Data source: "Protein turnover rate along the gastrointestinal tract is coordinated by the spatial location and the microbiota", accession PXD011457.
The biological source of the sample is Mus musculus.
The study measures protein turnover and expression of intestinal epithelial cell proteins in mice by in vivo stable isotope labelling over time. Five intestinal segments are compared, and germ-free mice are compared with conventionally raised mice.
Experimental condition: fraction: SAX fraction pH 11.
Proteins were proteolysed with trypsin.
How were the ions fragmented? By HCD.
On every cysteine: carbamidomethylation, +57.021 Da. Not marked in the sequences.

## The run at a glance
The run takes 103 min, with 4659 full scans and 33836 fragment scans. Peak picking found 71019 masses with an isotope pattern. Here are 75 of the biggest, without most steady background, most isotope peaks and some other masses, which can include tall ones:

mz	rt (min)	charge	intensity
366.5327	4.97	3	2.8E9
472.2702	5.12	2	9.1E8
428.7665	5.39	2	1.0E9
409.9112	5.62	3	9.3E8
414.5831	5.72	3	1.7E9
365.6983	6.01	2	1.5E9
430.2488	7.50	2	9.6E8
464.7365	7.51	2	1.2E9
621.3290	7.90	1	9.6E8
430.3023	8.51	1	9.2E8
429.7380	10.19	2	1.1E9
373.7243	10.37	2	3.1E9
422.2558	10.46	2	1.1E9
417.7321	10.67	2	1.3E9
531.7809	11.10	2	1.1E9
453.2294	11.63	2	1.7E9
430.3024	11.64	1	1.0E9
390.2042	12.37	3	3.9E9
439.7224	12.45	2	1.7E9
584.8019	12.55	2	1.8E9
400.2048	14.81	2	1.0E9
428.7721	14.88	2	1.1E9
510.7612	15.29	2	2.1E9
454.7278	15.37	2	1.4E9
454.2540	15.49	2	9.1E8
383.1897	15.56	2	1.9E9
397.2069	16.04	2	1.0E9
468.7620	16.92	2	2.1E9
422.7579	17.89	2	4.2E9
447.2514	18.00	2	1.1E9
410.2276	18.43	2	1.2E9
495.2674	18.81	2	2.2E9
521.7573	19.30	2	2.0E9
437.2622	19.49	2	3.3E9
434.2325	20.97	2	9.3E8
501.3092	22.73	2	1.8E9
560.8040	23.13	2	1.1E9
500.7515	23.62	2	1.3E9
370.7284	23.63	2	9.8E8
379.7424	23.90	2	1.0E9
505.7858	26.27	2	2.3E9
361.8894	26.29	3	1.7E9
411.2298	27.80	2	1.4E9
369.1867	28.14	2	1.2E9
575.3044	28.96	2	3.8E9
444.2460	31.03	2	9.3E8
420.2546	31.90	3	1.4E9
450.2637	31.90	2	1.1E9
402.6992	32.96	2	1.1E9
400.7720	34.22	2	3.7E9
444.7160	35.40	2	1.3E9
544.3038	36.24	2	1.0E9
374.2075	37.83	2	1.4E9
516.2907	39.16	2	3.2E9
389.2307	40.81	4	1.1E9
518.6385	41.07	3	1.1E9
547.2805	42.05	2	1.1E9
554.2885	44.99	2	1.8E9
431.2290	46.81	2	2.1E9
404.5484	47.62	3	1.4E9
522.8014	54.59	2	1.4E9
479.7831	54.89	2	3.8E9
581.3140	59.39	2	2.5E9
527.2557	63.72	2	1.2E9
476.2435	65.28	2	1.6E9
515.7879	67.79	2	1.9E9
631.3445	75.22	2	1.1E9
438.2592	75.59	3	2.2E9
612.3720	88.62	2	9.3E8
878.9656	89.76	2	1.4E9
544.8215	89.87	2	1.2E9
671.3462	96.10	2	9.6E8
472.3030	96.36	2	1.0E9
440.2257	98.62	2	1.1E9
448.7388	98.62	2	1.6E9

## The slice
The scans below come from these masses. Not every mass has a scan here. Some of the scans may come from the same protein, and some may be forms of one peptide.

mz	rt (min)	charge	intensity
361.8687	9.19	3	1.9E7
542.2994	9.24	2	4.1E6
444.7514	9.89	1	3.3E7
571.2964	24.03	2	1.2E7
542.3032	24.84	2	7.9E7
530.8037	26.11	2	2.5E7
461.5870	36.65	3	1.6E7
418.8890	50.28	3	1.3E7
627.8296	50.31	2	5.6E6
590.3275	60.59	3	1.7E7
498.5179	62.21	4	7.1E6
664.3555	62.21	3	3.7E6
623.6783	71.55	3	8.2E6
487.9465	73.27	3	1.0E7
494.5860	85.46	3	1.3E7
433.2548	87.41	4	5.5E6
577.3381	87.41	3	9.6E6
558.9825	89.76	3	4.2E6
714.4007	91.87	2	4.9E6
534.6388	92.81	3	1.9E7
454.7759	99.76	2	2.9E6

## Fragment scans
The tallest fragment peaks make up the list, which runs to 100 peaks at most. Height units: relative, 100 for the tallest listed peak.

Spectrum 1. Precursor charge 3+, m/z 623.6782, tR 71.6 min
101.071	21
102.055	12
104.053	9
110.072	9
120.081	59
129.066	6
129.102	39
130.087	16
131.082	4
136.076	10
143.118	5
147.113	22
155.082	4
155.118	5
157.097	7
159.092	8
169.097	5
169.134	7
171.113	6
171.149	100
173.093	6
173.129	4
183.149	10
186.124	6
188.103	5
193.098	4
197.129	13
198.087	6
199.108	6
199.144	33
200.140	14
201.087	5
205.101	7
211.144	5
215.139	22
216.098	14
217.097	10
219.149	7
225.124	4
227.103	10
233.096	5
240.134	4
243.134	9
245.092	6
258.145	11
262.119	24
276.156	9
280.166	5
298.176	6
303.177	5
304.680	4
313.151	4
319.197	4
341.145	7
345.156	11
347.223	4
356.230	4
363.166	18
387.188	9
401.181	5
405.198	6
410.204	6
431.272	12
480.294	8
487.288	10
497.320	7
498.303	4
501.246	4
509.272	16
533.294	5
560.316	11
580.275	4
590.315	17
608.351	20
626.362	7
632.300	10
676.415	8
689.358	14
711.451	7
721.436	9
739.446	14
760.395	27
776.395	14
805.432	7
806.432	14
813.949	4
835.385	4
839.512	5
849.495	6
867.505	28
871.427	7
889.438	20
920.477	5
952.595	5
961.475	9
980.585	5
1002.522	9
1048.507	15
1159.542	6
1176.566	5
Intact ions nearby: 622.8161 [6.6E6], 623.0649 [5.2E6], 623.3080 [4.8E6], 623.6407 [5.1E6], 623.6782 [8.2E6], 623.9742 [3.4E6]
Call: ELVRQLQLEAEEQRK
Confidence in the match: secure, 99%
Source protein: Leucine-rich repeat-containing protein 47 (Lrrc47, Q505F5)
Fragment annotation:
ion	m/z
y_1-H2O	129.102
b_7	867.505
y_6	760.395
a_2	215.139
y_1	147.113
Q immonium	101.071
y_7	889.438
b_5-H2O	608.351
y_1-NH3	130.087
y_5	689.358
b_6	739.446
a_1	102.055
y_3	431.272
y_4	560.316
b_2	243.134
y_8	1002.522
b_6-H2O	721.436
b_4-H2O	480.294
y_7-H2O	871.427
a_6	711.451
b_5	626.362
y_13-NH3²⁺	805.432
internal LVRQ	497.320
b_7-H2O	849.495
a_7	839.512
a_8	952.595
b_8	980.585
b_4	498.303
b_2-H2O	225.124
b_5-H2O²⁺	304.680
y_13²⁺	813.949
Probable co-eluting peptide: VVFNTMQSGQWGKEEK [z=3] - b_2 199.144, y_2 276.156, y_3 405.198, y_4 533.294, y_5 590.315, y_6 776.395, y_8 961.475, y_9 1048.507, y_10 1176.566

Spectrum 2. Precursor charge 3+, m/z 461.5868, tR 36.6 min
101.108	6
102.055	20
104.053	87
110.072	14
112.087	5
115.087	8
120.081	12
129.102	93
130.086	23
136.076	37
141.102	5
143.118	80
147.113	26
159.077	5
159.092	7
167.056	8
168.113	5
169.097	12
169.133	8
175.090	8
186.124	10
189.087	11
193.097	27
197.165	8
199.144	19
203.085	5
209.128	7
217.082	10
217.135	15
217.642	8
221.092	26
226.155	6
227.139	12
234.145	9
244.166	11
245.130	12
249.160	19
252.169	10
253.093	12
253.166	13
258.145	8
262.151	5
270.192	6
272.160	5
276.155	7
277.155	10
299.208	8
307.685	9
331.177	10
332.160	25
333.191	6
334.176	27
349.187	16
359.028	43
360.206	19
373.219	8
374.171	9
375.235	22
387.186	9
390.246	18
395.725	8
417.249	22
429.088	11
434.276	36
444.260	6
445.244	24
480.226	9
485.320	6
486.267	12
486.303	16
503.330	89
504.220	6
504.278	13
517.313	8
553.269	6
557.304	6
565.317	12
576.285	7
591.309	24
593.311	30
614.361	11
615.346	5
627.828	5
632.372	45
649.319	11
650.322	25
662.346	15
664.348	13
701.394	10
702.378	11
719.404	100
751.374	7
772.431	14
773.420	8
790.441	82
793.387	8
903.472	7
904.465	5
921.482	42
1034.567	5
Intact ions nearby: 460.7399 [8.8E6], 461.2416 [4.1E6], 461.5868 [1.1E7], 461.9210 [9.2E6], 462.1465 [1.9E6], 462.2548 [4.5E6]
Call: KGYIMASELRSK
Confidence in the match: secure, 99%
Source protein: Calmodulin-like protein 4 (Calml4, Q91WQ9)
Fragment annotation:
ion	m/z
y_6	719.404
y_1-H2O	129.102
y_4	503.330
M immonium	104.053
y_7	790.441
y_5	632.372
y_8	921.482
Y immonium	136.076
b_5	593.311
internal GY-CO	193.097
internal GYI	334.176
y_1	147.113
internal GY	221.092
b_3-NH3	332.160
b_4-NH3	445.244
y_1-NH3	130.086
E immonium	102.055
y_6²⁺	360.206
internal YI-CO	249.160
y_3	390.246
b_3	349.187
y_4-NH3	486.303
internal IM-CO	217.135
y_7-H2O	772.431
b_6	664.348
internal IM	245.130
b_2-NH3	169.097
internal SELR	486.267
a_5	565.317
y_5-H2O	614.361
internal SE-CO	189.087
y_6-NH3	702.378
b_2	186.124
internal SE	217.082
b_3-H2O	331.177
y_6-H2O	701.394
y_4²⁺	252.169
internal YI	277.155
y_2	234.145
y_5-H2O²⁺	307.685
y_7²⁺	395.725
y_7-NH3	773.420
y_3-NH3	373.219
internal MA-CO	175.090
y_8-H2O	903.472
b_7	751.374
b_5-NH3	576.285
internal LR	270.192
b_4-H2O	444.260
a_1	101.108
y_4-H2O	485.320
b_2-H2O	168.113
y_9	1034.567
y_11²⁺	627.828
R-NH3 immonium	112.087
internal AS	159.077
y_5-NH3	615.346
internal MA	203.085

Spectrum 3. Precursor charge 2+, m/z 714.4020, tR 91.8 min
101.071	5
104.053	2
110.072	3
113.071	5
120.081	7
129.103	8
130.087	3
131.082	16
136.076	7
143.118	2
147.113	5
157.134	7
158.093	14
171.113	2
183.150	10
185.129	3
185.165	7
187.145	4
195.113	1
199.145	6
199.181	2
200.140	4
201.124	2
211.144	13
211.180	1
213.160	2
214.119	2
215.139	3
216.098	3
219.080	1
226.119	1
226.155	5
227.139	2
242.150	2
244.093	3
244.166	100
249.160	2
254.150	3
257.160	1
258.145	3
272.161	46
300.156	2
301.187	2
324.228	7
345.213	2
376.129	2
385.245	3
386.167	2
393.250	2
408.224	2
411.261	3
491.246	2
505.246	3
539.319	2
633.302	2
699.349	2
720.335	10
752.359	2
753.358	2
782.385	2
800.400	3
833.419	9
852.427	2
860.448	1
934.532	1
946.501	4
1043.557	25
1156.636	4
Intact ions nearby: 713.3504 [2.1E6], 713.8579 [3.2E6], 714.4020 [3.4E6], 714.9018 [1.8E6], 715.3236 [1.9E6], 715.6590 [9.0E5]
Call: no confident match

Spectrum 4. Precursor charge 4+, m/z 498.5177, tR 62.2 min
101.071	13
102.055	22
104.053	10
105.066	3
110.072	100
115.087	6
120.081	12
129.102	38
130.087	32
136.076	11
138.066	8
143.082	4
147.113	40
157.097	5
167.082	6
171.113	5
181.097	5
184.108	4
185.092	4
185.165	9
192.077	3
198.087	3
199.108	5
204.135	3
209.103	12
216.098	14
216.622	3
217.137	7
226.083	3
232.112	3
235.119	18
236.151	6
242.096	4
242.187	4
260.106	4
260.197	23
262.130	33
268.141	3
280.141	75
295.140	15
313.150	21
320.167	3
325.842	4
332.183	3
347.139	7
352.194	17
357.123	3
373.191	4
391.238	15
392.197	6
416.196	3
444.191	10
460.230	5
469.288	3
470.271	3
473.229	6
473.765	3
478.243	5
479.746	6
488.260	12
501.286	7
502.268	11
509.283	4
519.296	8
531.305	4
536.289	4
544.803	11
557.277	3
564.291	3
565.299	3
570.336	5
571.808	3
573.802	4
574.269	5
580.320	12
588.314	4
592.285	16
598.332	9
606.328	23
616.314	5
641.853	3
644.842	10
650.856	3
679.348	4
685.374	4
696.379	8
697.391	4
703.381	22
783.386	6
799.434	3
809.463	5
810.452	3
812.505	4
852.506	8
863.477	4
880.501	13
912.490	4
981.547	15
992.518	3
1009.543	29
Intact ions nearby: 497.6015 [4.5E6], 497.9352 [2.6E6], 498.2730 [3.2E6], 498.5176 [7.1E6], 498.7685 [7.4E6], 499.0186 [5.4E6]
Call: AAHPTNVQRLAEPSQMLK
Confidence in the match: secure, 99%
Source protein: Catenin beta-1 (Ctnnb1, Q02248)
Fragment annotation:
ion	m/z
H immonium	110.072
b_3	280.141
y_1	147.113
y_1-H2O	129.102
b_3-H2O	262.130
y_1-NH3	130.087
y_5	606.328
y_2	260.197
y_6	703.381
E immonium	102.055
internal PTN	313.150
internal HP	235.119
y_6²⁺	352.194
b_6	592.285
internal PTN-H2O	295.140
y_3	391.238
internal TN	216.098
Q immonium	101.071
b_11²⁺	580.320
internal AH	209.103
b_9²⁺	488.260
y_4-NH3	502.268
b_10²⁺	544.803
b_12²⁺	644.842
internal PSQM	444.191
M immonium	104.053
y_4	519.296
internal PTNVQR	696.379
y_4-H2O	501.286
internal SQM	347.139
a_2	115.087
b_9-NH3²⁺	479.746
internal PS-H2O	167.082
internal PT-CO	171.113
b_5-H2O	460.230
b_6-H2O	574.269
internal PT	199.108
internal PS-CO	157.097
b_5	478.243
internal PT-H2O	181.097
b_2	143.082
internal PS	185.092
internal QM	260.106
y_2-H2O	242.187
y_5-H2O	588.314
internal QML	373.191
b_9³⁺	325.842
y_6-H2O	685.374
b_10-NH3²⁺	536.289
internal RLAE	470.271
y_11-H2O²⁺	641.853
internal QRLA	469.288
a_6	564.291
internal TN-H2O	198.087
b_11-NH3²⁺	571.808
y_11²⁺	650.856
internal QM-CO	232.112
internal PSQML	557.277

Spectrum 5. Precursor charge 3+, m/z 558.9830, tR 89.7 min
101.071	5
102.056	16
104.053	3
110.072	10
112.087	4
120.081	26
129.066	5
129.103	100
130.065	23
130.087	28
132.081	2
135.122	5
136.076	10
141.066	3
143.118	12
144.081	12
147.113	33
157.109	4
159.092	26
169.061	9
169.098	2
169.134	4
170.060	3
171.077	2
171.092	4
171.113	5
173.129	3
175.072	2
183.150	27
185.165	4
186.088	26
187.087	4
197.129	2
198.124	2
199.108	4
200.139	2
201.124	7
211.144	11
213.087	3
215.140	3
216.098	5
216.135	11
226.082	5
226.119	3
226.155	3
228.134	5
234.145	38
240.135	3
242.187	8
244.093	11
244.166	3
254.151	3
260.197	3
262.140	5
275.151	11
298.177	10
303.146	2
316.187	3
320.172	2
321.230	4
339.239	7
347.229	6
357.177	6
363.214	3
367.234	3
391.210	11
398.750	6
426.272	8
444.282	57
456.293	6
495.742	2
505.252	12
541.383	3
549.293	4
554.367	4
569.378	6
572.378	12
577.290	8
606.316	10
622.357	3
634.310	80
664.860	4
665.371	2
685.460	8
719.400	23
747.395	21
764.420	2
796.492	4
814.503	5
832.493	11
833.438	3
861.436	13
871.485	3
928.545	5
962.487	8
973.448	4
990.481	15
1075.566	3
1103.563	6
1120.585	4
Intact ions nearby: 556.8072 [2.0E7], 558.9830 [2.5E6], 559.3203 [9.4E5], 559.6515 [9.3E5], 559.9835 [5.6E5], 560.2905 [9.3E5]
Call: RYAWGLNELKPISK
Confidence in the match: secure, 99%
Source protein: Mannosyl-oligosaccharide 1,2-alpha-mannosidase IA (Man1a1, P45700)
Fragment annotation:
ion	m/z
y_1-H2O	129.103
b_5	634.310
y_4	444.282
y_2	234.145
y_1	147.113
y_1-NH3	130.087
internal PI-CO	183.150
W immonium	159.092
a_6	719.400
b_6	747.395
E immonium	102.056
b_8	990.481
b_7	861.436
y_5	572.378
internal GL-CO	143.118
internal NE	244.093
internal PI	211.144
y_2-H2O	216.135
b_3	391.210
Y immonium	136.076
internal PIS	298.177
a_5	606.316
b_4	577.290
a_8	962.487
y_6	685.460
internal LK	242.187
y_4-H2O	426.272
internal IS	201.124
internal LKP	339.239
y_3	347.229
internal LNE	357.177
b_9	1103.563
y_7-H2O²⁺	398.750
internal NE-H2O	226.082
internal GL	171.113
y_7	814.503
internal LN	228.134
internal NE-CO	216.098
y_8	928.545
a_4	549.293
y_5-H2O	554.367
R-NH3 immonium	112.087
b_11²⁺	664.860
b_8-NH3	973.448
y_7-H2O	796.492
a_3	363.214
internal IS-CO	173.129
internal KP	226.155
a_7	833.438
a_9	1075.566
b_2	320.172
b_8²⁺	495.742
internal LN-CO	200.139
b_2-NH3	303.146

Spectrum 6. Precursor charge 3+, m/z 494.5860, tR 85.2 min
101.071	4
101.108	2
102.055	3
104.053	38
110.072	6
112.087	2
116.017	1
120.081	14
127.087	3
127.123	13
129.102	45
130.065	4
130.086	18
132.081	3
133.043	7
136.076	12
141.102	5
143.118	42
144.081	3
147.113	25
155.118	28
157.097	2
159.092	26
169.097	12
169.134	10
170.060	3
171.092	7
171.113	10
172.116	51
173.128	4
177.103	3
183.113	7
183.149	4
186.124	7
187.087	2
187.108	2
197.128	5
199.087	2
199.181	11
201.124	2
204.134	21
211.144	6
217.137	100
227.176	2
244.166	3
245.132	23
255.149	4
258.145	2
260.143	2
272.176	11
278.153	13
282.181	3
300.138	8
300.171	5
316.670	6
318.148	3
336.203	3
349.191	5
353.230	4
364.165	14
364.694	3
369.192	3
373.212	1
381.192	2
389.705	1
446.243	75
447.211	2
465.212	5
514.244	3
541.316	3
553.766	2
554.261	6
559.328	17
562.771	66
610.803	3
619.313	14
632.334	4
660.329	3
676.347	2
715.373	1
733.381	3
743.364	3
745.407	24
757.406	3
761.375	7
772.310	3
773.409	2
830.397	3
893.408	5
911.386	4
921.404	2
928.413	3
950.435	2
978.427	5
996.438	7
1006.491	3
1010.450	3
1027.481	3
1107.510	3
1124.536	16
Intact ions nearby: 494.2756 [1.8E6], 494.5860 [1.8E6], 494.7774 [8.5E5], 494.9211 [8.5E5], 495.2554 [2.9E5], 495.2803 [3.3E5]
Call: MIIPVRCFTCGK
Confidence in the match: secure, 99%
Source protein: DNA-directed RNA polymerases I, II, and III subunit RPABC5 (Polr2l, P62876)
Fragment annotation:
ion	m/z
a_2	217.137
y_9²⁺	562.771
y_1-H2O	129.102
M immonium	104.053
y_1	147.113
b_2	245.132
y_2	204.134
y_1-NH3	130.086
y_9	1124.536
F immonium	120.081
y_3	364.165
y_10²⁺	619.313
internal PVRCFT	761.375
y_2-H2O	186.124
C(cam) immonium	133.043
y_9-NH3²⁺	554.261
y_4	465.212
internal PVR	353.230
y_7-NH3	911.386
y_8²⁺	514.244
y_8	1027.481
y_7	928.413
internal PVRCF	660.329
y_10-NH3²⁺	610.803
y_6	772.310
y_9-NH3	1107.510
y_8-NH3	1010.450
y_9-H2O²⁺	553.766
K immonium	101.108
y_2-NH3	187.108
R-NH3 immonium	112.087

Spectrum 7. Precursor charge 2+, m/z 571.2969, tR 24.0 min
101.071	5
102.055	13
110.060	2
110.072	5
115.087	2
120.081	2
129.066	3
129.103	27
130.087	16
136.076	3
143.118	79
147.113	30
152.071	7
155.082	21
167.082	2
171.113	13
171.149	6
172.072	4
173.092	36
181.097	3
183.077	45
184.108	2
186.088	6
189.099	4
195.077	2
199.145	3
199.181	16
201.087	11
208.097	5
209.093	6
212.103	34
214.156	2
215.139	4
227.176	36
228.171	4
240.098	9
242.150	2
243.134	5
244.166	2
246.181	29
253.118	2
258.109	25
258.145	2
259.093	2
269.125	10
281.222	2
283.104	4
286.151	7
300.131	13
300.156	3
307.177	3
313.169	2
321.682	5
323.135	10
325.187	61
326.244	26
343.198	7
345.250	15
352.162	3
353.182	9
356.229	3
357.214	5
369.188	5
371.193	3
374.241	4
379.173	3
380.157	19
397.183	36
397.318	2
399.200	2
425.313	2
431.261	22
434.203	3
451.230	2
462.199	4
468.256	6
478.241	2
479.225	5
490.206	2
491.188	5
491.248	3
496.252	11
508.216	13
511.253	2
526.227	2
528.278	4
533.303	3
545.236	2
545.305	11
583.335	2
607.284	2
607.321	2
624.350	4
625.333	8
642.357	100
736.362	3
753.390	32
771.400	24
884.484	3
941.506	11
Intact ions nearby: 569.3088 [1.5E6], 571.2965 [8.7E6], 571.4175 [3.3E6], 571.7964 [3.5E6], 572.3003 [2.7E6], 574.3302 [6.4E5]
Call: EAGIEPNGQVK
Confidence in the match: secure, 99%
Source protein: Calmodulin-like protein 4 (Calml4, Q91WQ9)
Fragment annotation:
ion	m/z
y_6	642.357
internal GI-CO	143.118
b_2-H2O	183.077
internal PNGQ	397.183
a_2	173.092
internal PN	212.103
y_7-H2O	753.390
y_1	147.113
y_2	246.181
y_1-H2O	129.103
b_3	258.109
y_7	771.400
y_4	431.261
y_1-NH3	130.087
internal GI	171.113
a_1	102.055
internal NGQ	300.131
y_9	941.506
b_2	201.087
y_5	545.305
internal PNGQV	496.252
internal PNG	269.125
b_3-H2O	240.098
b_4-H2O	353.182
y_6-NH3	625.333
a_4	343.198
internal GQ	186.088
y_6²⁺	321.682
Q immonium	101.071
internal IE	243.134
y_3-NH3	357.214
y_3	374.241
y_2-H2O	228.171
internal NG	172.072
y_5-NH3	528.278
internal IE-CO	215.139
y_3-H2O	356.229
b_4	371.193
internal AG	129.066
internal GIE	300.156
y_8	884.484
internal NGQV	399.200
internal PN-CO	184.108
internal AGI	242.150
y_6-NH3²⁺	313.169

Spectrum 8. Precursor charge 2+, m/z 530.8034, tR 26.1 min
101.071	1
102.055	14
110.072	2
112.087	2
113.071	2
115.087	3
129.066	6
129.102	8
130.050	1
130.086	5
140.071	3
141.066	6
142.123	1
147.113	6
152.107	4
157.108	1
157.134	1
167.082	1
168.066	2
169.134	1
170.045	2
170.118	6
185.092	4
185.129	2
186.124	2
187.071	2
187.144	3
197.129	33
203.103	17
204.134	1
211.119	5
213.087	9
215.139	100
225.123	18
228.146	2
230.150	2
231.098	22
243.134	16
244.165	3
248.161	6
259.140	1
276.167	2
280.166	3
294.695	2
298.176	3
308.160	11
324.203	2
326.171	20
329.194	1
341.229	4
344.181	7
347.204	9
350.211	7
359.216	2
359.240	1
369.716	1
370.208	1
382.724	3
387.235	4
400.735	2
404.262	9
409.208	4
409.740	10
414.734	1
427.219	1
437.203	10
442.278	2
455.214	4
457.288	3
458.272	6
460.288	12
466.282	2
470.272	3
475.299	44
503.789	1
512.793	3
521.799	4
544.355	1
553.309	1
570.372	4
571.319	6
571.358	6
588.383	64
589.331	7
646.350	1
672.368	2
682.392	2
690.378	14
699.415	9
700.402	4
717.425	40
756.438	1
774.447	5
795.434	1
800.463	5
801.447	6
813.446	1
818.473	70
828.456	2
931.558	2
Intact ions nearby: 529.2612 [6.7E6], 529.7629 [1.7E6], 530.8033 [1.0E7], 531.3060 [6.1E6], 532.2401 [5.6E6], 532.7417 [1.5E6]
Call: ELTELARTK
Confidence in the match: secure, 99%
Source protein: Fatty acid CoA ligase Acsl3 (Acsl3, Q9CZW4)
Fragment annotation:
ion	m/z
a_2	215.139
y_7	818.473
y_5	588.383
y_4	475.299
y_6	717.425
internal TE	231.098
b_3-H2O	326.171
b_2-H2O	225.123
internal TE-CO	203.103
b_2	243.134
a_1	102.055
y_7²⁺	409.740
y_3	404.262
y_6-H2O	699.415
internal TE-H2O	213.087
y_1-H2O	129.102
y_6-H2O²⁺	350.211
b_3	344.181
y_7-NH3	801.447
y_4-NH3	458.272
y_1	147.113
y_2	248.161
y_5-NH3	571.358
y_1-NH3	130.086
y_7-H2O	800.463
y_5-H2O	570.372
precursor-H2O²⁺	521.799
b_4-H2O	455.214
internal LAR	341.229
y_6-NH3	700.402
y_3-NH3	387.235
internal ELAR	470.272
y_4-H2O	457.288
y_8	931.558
internal AR	228.146
y_6²⁺	359.216
y_7-H2O²⁺	400.735
R-NH3 immonium	112.087
y_5²⁺	294.695
y_2-H2O	230.150
y_8²⁺	466.282
internal LART	442.278
internal LA	185.129
b_7	813.446
b_7-H2O	795.434
internal ART	329.194
internal LA-CO	157.134

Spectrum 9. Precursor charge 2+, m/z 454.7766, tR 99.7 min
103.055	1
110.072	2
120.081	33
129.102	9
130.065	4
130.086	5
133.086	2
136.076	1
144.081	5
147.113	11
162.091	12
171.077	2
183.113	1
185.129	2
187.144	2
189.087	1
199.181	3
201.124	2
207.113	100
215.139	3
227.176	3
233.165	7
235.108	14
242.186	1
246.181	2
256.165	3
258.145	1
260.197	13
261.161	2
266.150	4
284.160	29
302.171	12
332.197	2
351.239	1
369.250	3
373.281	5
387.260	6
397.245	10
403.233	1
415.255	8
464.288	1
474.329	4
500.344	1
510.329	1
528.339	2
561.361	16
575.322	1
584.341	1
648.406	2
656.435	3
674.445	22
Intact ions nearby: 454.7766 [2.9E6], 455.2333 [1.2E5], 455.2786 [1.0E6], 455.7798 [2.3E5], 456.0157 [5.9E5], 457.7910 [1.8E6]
Call: SFLSTLIK
Confidence in the match: secure, 99%
Source protein: TATA-box binding protein associated factor 4 (Taf4, E9QAP7)
Fragment annotation:
ion	m/z
a_2	207.113
F immonium	120.081
internal LST-H2O	284.160
y_6	674.445
y_5	561.361
b_2	235.108
y_2	260.197
internal LST	302.171
y_1	147.113
y_1-H2O	129.102
internal LSTL	415.255
internal FL-CO	233.165
y_1-NH3	130.086
y_3	373.281
y_4	474.329
internal LI-CO	199.181
internal TL	215.139
internal LI	227.176
y_6-H2O	656.435
internal TL-CO	187.144
internal FL	261.161
internal LS	201.124
internal ST-H2O	171.077
y_2-H2O	242.186
internal ST	189.087
internal LS-H2O	183.113

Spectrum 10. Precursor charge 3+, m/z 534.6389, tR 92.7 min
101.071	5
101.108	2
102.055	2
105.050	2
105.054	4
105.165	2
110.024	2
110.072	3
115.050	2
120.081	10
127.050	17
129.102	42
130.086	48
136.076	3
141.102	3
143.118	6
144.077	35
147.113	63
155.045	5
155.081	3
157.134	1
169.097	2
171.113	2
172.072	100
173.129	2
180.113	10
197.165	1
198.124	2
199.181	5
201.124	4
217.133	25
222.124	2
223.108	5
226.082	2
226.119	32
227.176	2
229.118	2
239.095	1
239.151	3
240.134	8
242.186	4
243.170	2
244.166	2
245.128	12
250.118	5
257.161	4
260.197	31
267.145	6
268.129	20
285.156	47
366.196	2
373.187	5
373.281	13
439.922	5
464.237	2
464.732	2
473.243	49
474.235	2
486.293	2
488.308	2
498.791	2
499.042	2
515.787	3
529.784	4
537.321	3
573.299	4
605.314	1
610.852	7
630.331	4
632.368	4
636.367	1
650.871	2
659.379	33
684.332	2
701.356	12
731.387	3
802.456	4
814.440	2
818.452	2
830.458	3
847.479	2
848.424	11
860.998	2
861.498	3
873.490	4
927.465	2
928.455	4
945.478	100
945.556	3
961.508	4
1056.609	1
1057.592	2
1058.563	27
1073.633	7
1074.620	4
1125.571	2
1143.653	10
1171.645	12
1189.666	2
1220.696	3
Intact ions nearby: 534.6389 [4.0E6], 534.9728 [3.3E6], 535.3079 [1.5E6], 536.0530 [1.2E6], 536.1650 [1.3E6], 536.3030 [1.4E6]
Call: NGIPFQTRTVDILK
Confidence in the match: secure, 99%
Source protein: Glutathione S-transferase theta-2 (Gstt2, Q61133)
Fragment annotation:
ion	m/z
b_2	172.072
y_1	147.113
y_1-NH3	130.086
b_3	285.156
y_1-H2O	129.102
a_2	144.077
y_11²⁺	659.379
y_2	260.197
internal PF-CO	217.133
b_3-NH3	268.129
y_3	373.281
internal PF	245.128
F immonium	120.081
y_10²⁺	610.852
y_9	1073.633
b_3-H2O	267.145
internal GI-CO	143.118
y_11³⁺	439.922
internal IL-CO	199.181
internal PFQ	373.187
b_2-NH3	155.045
Q immonium	101.071
a_3	257.161
y_2-H2O	242.186
internal TV	201.124
internal PFQTR	630.331
y_10	1220.696
y_9²⁺	537.321
internal PFQTRT	731.387
y_4	488.308
internal TV-CO	173.129
internal GI	171.113
y_11-NH3²⁺	650.871
internal IL	227.176
internal DI	229.118
K immonium	101.108
internal PFQT	474.235
y_2-NH3	243.170
y_9-NH3	1056.609

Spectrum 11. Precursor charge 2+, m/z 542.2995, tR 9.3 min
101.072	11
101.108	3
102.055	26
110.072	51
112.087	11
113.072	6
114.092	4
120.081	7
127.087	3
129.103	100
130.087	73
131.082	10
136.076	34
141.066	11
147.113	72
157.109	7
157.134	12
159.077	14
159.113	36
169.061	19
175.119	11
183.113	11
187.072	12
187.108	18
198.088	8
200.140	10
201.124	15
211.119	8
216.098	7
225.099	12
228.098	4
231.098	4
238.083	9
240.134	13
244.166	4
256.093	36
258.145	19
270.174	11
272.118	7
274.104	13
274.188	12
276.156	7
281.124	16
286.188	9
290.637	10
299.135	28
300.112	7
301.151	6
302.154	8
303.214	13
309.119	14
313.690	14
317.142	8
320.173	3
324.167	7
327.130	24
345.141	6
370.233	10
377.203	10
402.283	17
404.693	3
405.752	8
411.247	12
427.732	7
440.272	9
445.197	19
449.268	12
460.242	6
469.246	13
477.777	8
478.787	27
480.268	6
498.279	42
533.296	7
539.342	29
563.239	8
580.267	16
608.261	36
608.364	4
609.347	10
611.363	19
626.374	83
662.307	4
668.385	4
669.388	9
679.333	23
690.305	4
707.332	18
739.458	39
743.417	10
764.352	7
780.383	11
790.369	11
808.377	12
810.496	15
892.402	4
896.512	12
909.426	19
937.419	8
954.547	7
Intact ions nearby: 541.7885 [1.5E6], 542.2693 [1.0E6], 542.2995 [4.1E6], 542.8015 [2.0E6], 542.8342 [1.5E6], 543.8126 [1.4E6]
Call: EGSALSHVRK
Confidence in the match: secure, 99%
Source protein: Protein LSM12 (Lsm12, Q9D0R8)
Fragment annotation:
ion	m/z
y_1-H2O	129.103
y_5	626.374
y_1-NH3	130.087
y_1	147.113
H immonium	110.072
y_6	739.458
b_3-H2O	256.093
y_4	539.342
a_1	102.055
b_4-H2O	327.130
b_2-H2O	169.061
y_3	402.283
internal LS	201.124
y_7	810.496
a_2	159.077
y_5²⁺	313.690
b_9²⁺	469.246
y_2	303.214
b_3	274.104
b_2	187.072
internal SH	225.099
y_8²⁺	449.268
internal LS-H2O	183.113
R-NH3 immonium	112.087
y_6²⁺	370.233
y_5-NH3	609.347
y_2-NH3	286.188
y_7²⁺	405.752
internal GSA-H2O	198.088
y_9²⁺	477.777
precursor-H2O²⁺	533.296
y_9	954.547
internal SHV	324.167
internal GSA	216.098
b_9-H2O²⁺	460.242
internal SHVR	480.268
b_4	345.141
y_5-H2O	608.364
K immonium	101.108
Probable co-eluting peptide: RCQYVTEK [z=2] - y_2 276.156, b_2 317.142, y_3 377.203, b_3 445.197, b_4 608.261, b_5 707.332, b_6 808.377, b_7 937.419

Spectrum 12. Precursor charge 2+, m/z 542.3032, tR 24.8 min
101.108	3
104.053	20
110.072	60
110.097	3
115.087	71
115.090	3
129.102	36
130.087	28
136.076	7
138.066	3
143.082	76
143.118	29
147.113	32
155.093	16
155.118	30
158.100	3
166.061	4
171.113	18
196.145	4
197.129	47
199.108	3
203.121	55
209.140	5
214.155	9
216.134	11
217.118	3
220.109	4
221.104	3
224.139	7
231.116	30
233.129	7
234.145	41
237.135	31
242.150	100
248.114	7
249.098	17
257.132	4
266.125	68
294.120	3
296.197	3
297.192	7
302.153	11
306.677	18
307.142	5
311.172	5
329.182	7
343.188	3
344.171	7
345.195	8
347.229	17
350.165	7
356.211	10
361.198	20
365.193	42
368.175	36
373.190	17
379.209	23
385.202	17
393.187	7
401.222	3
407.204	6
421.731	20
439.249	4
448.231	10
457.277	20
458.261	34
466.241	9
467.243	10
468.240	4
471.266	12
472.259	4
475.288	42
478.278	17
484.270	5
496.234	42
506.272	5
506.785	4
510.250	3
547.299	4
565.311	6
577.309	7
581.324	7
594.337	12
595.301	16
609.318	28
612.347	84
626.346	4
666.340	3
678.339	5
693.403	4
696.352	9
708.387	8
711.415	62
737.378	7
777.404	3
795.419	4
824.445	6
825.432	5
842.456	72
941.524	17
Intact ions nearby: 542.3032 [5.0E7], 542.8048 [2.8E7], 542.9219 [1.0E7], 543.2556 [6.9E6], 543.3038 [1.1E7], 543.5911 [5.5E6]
Call: AAVMVHQLSK
Confidence in the match: secure, 99%
Source protein: Catenin beta-1 (Ctnnb1, Q02248)
Fragment annotation:
ion	m/z
b_3	242.150
y_5	612.347
b_2	143.082
y_7	842.456
a_2	115.087
internal HQ	266.125
y_6	711.415
H immonium	110.072
internal VM-CO	203.121
y_4	475.288
internal VHQ	365.193
internal MVHQ	496.234
y_2	234.145
y_1-H2O	129.102
internal MVH	368.175
y_4-NH3	458.261
y_1	147.113
internal VH	237.135
internal VM	231.116
internal AV-CO	143.118
b_6	609.318
y_1-NH3	130.087
internal HQL	379.209
y_7²⁺	421.731
M immonium	104.053
y_4-H2O	457.277
y_5²⁺	306.677
internal AV	171.113
internal VHQL	478.278
b_4	373.190
y_8	941.524
y_3	347.229
y_5-H2O	594.337
y_8²⁺	471.266
internal AVM	302.153
y_2-H2O	216.134
y_6²⁺	356.211
internal VMVH	467.243
internal HQLS	466.241
a_3	214.155
a_4	345.195
a_6	581.324
b_3-H2O	224.139
b_7	737.378
internal QLS	329.182
y_7-H2O	824.445
y_7-NH3	825.432
internal QLS-H2O	311.172
internal VH-CO	209.140
y_9²⁺	506.785
y_6-H2O	693.403
b_5	472.259
internal AVMV	401.222
K immonium	101.108
y_2-NH3	217.118

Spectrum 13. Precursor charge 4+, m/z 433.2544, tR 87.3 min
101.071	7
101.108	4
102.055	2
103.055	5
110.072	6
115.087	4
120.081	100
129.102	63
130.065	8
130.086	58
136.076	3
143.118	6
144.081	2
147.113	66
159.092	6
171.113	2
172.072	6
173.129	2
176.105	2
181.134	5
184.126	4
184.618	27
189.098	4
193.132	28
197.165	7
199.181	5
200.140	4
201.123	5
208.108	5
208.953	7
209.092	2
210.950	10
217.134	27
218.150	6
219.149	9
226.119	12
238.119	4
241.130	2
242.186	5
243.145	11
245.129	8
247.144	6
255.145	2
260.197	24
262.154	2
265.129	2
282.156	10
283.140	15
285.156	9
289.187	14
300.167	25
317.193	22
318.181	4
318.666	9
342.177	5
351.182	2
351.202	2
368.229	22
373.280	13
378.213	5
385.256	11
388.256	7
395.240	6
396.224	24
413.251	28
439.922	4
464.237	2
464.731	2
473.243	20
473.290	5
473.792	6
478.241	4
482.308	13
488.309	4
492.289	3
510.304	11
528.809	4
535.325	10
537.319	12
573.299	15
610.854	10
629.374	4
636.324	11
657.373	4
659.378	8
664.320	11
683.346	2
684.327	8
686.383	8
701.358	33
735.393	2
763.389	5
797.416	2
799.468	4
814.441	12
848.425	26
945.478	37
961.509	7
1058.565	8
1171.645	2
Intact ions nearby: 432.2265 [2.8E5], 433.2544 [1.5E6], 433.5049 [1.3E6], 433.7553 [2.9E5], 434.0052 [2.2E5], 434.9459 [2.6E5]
Against scan 10, this peptide measures about 128.09 Da heavier. Shared peaks include scan 10's y_1, y_2, y_3, y_4, y_9²⁺, y_10²⁺, y_11²⁺ and y_11³⁺. Shifted by that mass: scan 10's b_2 to 300.167 (b_3 here), b_3 to 413.251 (b_4 here).
Call: KNGIPFQTRTVDILK
Confidence in the match: secure, 99%
Source protein: Glutathione S-transferase theta-2 (Gstt2, Q61133)
Fragment annotation:
ion	m/z
F immonium	120.081
y_1	147.113
y_1-H2O	129.102
y_1-NH3	130.086
b_4	413.251
internal PF-CO	217.134
b_3	300.167
y_2	260.197
b_4-NH3	396.224
b_3-NH3	283.140
a_5	482.308
y_3	373.280
y_9²⁺	537.319
b_2-NH3	226.119
b_2	243.145
a_4	385.256
b_5	510.304
y_10²⁺	610.854
b_3-H2O	282.156
internal NGI	285.156
internal PF	245.129
y_11²⁺	659.378
Q immonium	101.071
internal GI-CO	143.118
b_5-NH3²⁺	247.144
b_4-H2O	395.240
internal NG	172.072
y_2-H2O	242.186
internal TV	201.123
y_8²⁺	473.290
y_4	488.309
a_6	629.374
y_11³⁺	439.922
y_9-NH3²⁺	528.809
a_1	101.108
b_6	657.373
b_5-H2O	492.289
internal GI	171.113
internal TV-CO	173.129

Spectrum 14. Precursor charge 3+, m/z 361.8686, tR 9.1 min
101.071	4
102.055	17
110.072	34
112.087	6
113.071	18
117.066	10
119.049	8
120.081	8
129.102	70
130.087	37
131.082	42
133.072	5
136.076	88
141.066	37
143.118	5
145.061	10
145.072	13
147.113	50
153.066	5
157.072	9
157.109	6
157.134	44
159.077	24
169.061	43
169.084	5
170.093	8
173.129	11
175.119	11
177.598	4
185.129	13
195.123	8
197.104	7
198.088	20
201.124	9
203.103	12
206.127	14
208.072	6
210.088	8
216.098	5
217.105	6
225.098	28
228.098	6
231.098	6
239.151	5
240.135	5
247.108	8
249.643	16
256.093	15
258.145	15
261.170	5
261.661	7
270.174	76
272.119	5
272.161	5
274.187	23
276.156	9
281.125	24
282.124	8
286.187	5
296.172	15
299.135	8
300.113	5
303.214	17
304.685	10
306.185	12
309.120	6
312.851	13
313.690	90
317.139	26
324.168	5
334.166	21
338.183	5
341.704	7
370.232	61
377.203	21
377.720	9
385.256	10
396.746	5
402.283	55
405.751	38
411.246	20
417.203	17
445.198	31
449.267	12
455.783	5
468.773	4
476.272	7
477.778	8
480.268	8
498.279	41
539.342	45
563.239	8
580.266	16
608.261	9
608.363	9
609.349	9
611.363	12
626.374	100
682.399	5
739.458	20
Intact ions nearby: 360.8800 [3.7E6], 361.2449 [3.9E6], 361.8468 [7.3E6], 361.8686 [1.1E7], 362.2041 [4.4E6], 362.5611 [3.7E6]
Same neutral mass as scan 11, in a different charge state and at about the same time. Recurring here: that scan's y_4, y_5, y_5²⁺, y_6, y_6²⁺, y_7²⁺, y_8²⁺ and y_9²⁺.
Call: EGSALSHVRK
Confidence in the match: secure, 99%
Source protein: Protein LSM12 (Lsm12, Q9D0R8)
Fragment annotation:
ion	m/z
y_5	626.374
y_5²⁺	313.690
y_4²⁺	270.174
y_1-H2O	129.102
y_6²⁺	370.232
y_3	402.283
y_1	147.113
y_4	539.342
internal AL-CO	157.134
b_2-H2O	169.061
y_7²⁺	405.751
y_1-NH3	130.087
H immonium	110.072
internal SH	225.098
a_2	159.077
y_6	739.458
internal GSA-H2O	198.088
y_2	303.214
a_1	102.055
b_3-H2O	256.093
internal AL	185.129
y_8²⁺	449.267
internal LS-CO	173.129
y_5-H2O²⁺	304.685
internal GS	145.061
internal GS-CO	117.066
y_3-NH3	385.256
y_5-H2O	608.363
internal LS	201.124
y_5-NH3	609.349
internal SHVR	480.268
y_9²⁺	477.778
y_4-NH3²⁺	261.661
internal SH-CO	197.104
R-NH3 immonium	112.087
internal SHV	324.168
internal LSH	338.183
y_7-H2O²⁺	396.746
internal GSA	216.098
internal SAL	272.161
y_2-NH3	286.187
y_9-H2O²⁺	468.773

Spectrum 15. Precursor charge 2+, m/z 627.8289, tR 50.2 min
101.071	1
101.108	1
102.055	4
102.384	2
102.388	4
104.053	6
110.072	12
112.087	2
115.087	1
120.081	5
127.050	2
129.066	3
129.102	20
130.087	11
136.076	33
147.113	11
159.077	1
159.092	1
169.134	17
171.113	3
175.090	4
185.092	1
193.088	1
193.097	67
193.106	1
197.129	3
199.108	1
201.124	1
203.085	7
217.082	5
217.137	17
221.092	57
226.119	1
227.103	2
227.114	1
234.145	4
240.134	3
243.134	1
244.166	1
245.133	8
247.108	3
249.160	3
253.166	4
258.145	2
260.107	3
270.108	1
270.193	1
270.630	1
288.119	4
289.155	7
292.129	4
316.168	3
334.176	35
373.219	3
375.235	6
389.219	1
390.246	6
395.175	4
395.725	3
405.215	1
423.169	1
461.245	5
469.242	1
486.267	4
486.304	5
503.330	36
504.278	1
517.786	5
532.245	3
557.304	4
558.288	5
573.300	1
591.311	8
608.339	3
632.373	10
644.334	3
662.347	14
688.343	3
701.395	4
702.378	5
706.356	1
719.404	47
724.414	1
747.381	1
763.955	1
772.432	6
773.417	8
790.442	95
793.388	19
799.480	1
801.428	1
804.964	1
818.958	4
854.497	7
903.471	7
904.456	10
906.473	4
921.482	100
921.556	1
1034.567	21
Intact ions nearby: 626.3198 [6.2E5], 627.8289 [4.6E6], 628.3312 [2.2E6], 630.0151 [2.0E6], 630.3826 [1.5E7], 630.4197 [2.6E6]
Relative to scan 2, the neutral mass is about 128.10 Da lighter. Shared peaks include scan 2's y_3, y_4, y_5, y_6, y_7, y_7²⁺, y_8 and y_9. Shifted by that mass: scan 2's b_3 to 221.092 (b_2 here).
Call: GYIMASELRSK
Confidence in the match: secure, 99%
Source protein: Calmodulin-like protein 4 (Calml4, Q91WQ9)
Fragment annotation:
ion	m/z
y_8	921.482
y_7	790.442
a_2	193.097
b_2	221.092
y_6	719.404
y_4	503.330
b_3	334.176
Y immonium	136.076
y_9	1034.567
y_1-H2O	129.102
internal IM-CO	217.137
y_1	147.113
y_1-NH3	130.087
y_5	632.373
y_8-NH3	904.456
internal IM	245.133
y_7-NH3	773.417
internal MA	203.085
y_8-H2O	903.471
y_7-H2O	772.432
M immonium	104.053
y_3	390.246
y_8²⁺	461.245
y_4-NH3	486.304
y_6-NH3	702.378
y_9²⁺	517.786
internal SE	217.082
y_2	234.145
internal ASE	288.119
internal SELR	486.267
internal MA-CO	175.090
y_6-H2O	701.395
E immonium	102.055
y_7²⁺	395.725
y_3-NH3	373.219
b_3-H2O	316.168
R-NH3 immonium	112.087
K immonium	101.108
internal ASE-H2O	270.108
internal LR	270.193
internal AS	159.077
internal EL	243.134

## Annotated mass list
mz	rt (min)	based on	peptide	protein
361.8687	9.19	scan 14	EGSALSHVRK	Lsm12
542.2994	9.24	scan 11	EGSALSHVRK	Lsm12
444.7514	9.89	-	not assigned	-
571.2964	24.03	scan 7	EAGIEPNGQVK	Calml4
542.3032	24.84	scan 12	AAVMVHQLSK	Ctnnb1
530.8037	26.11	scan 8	ELTELARTK	Acsl3
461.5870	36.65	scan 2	KGYIMASELRSK	Calml4
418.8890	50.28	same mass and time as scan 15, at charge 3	GYIMASELRSK	Calml4
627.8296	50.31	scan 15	GYIMASELRSK	Calml4
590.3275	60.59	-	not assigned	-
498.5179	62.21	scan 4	AAHPTNVQRLAEPSQMLK	Ctnnb1
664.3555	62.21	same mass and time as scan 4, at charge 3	AAHPTNVQRLAEPSQMLK	Ctnnb1
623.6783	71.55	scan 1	ELVRQLQLEAEEQRK	Lrrc47
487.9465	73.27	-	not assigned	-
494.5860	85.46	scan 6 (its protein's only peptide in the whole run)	MIIPVRCFTCGK	Polr2l (rests on one peptide)
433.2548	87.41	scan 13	KNGIPFQTRTVDILK	Gstt2
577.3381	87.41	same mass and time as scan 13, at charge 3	KNGIPFQTRTVDILK	Gstt2
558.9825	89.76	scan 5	RYAWGLNELKPISK	Man1a1
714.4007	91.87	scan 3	not assigned	-
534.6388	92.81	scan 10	NGIPFQTRTVDILK	Gstt2
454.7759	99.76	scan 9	SFLSTLIK	Taf4

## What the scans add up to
- Scans 2, 7 and 15: 3 peptides of Calmodulin-like protein 4 (Calml4, Q91WQ9). These scans cover residues 98-109 and 128-138 of its 153 residues.
- Scans 4 and 12: 2 peptides of Catenin beta-1 (Ctnnb1, Q02248). These scans cover residues 116-133 and 171-180 of its 781 residues.
- Scans 10 and 13: 2 peptides of Glutathione S-transferase theta-2 (Gstt2, Q61133). These scans cover residues 23-37 of its 244 residues.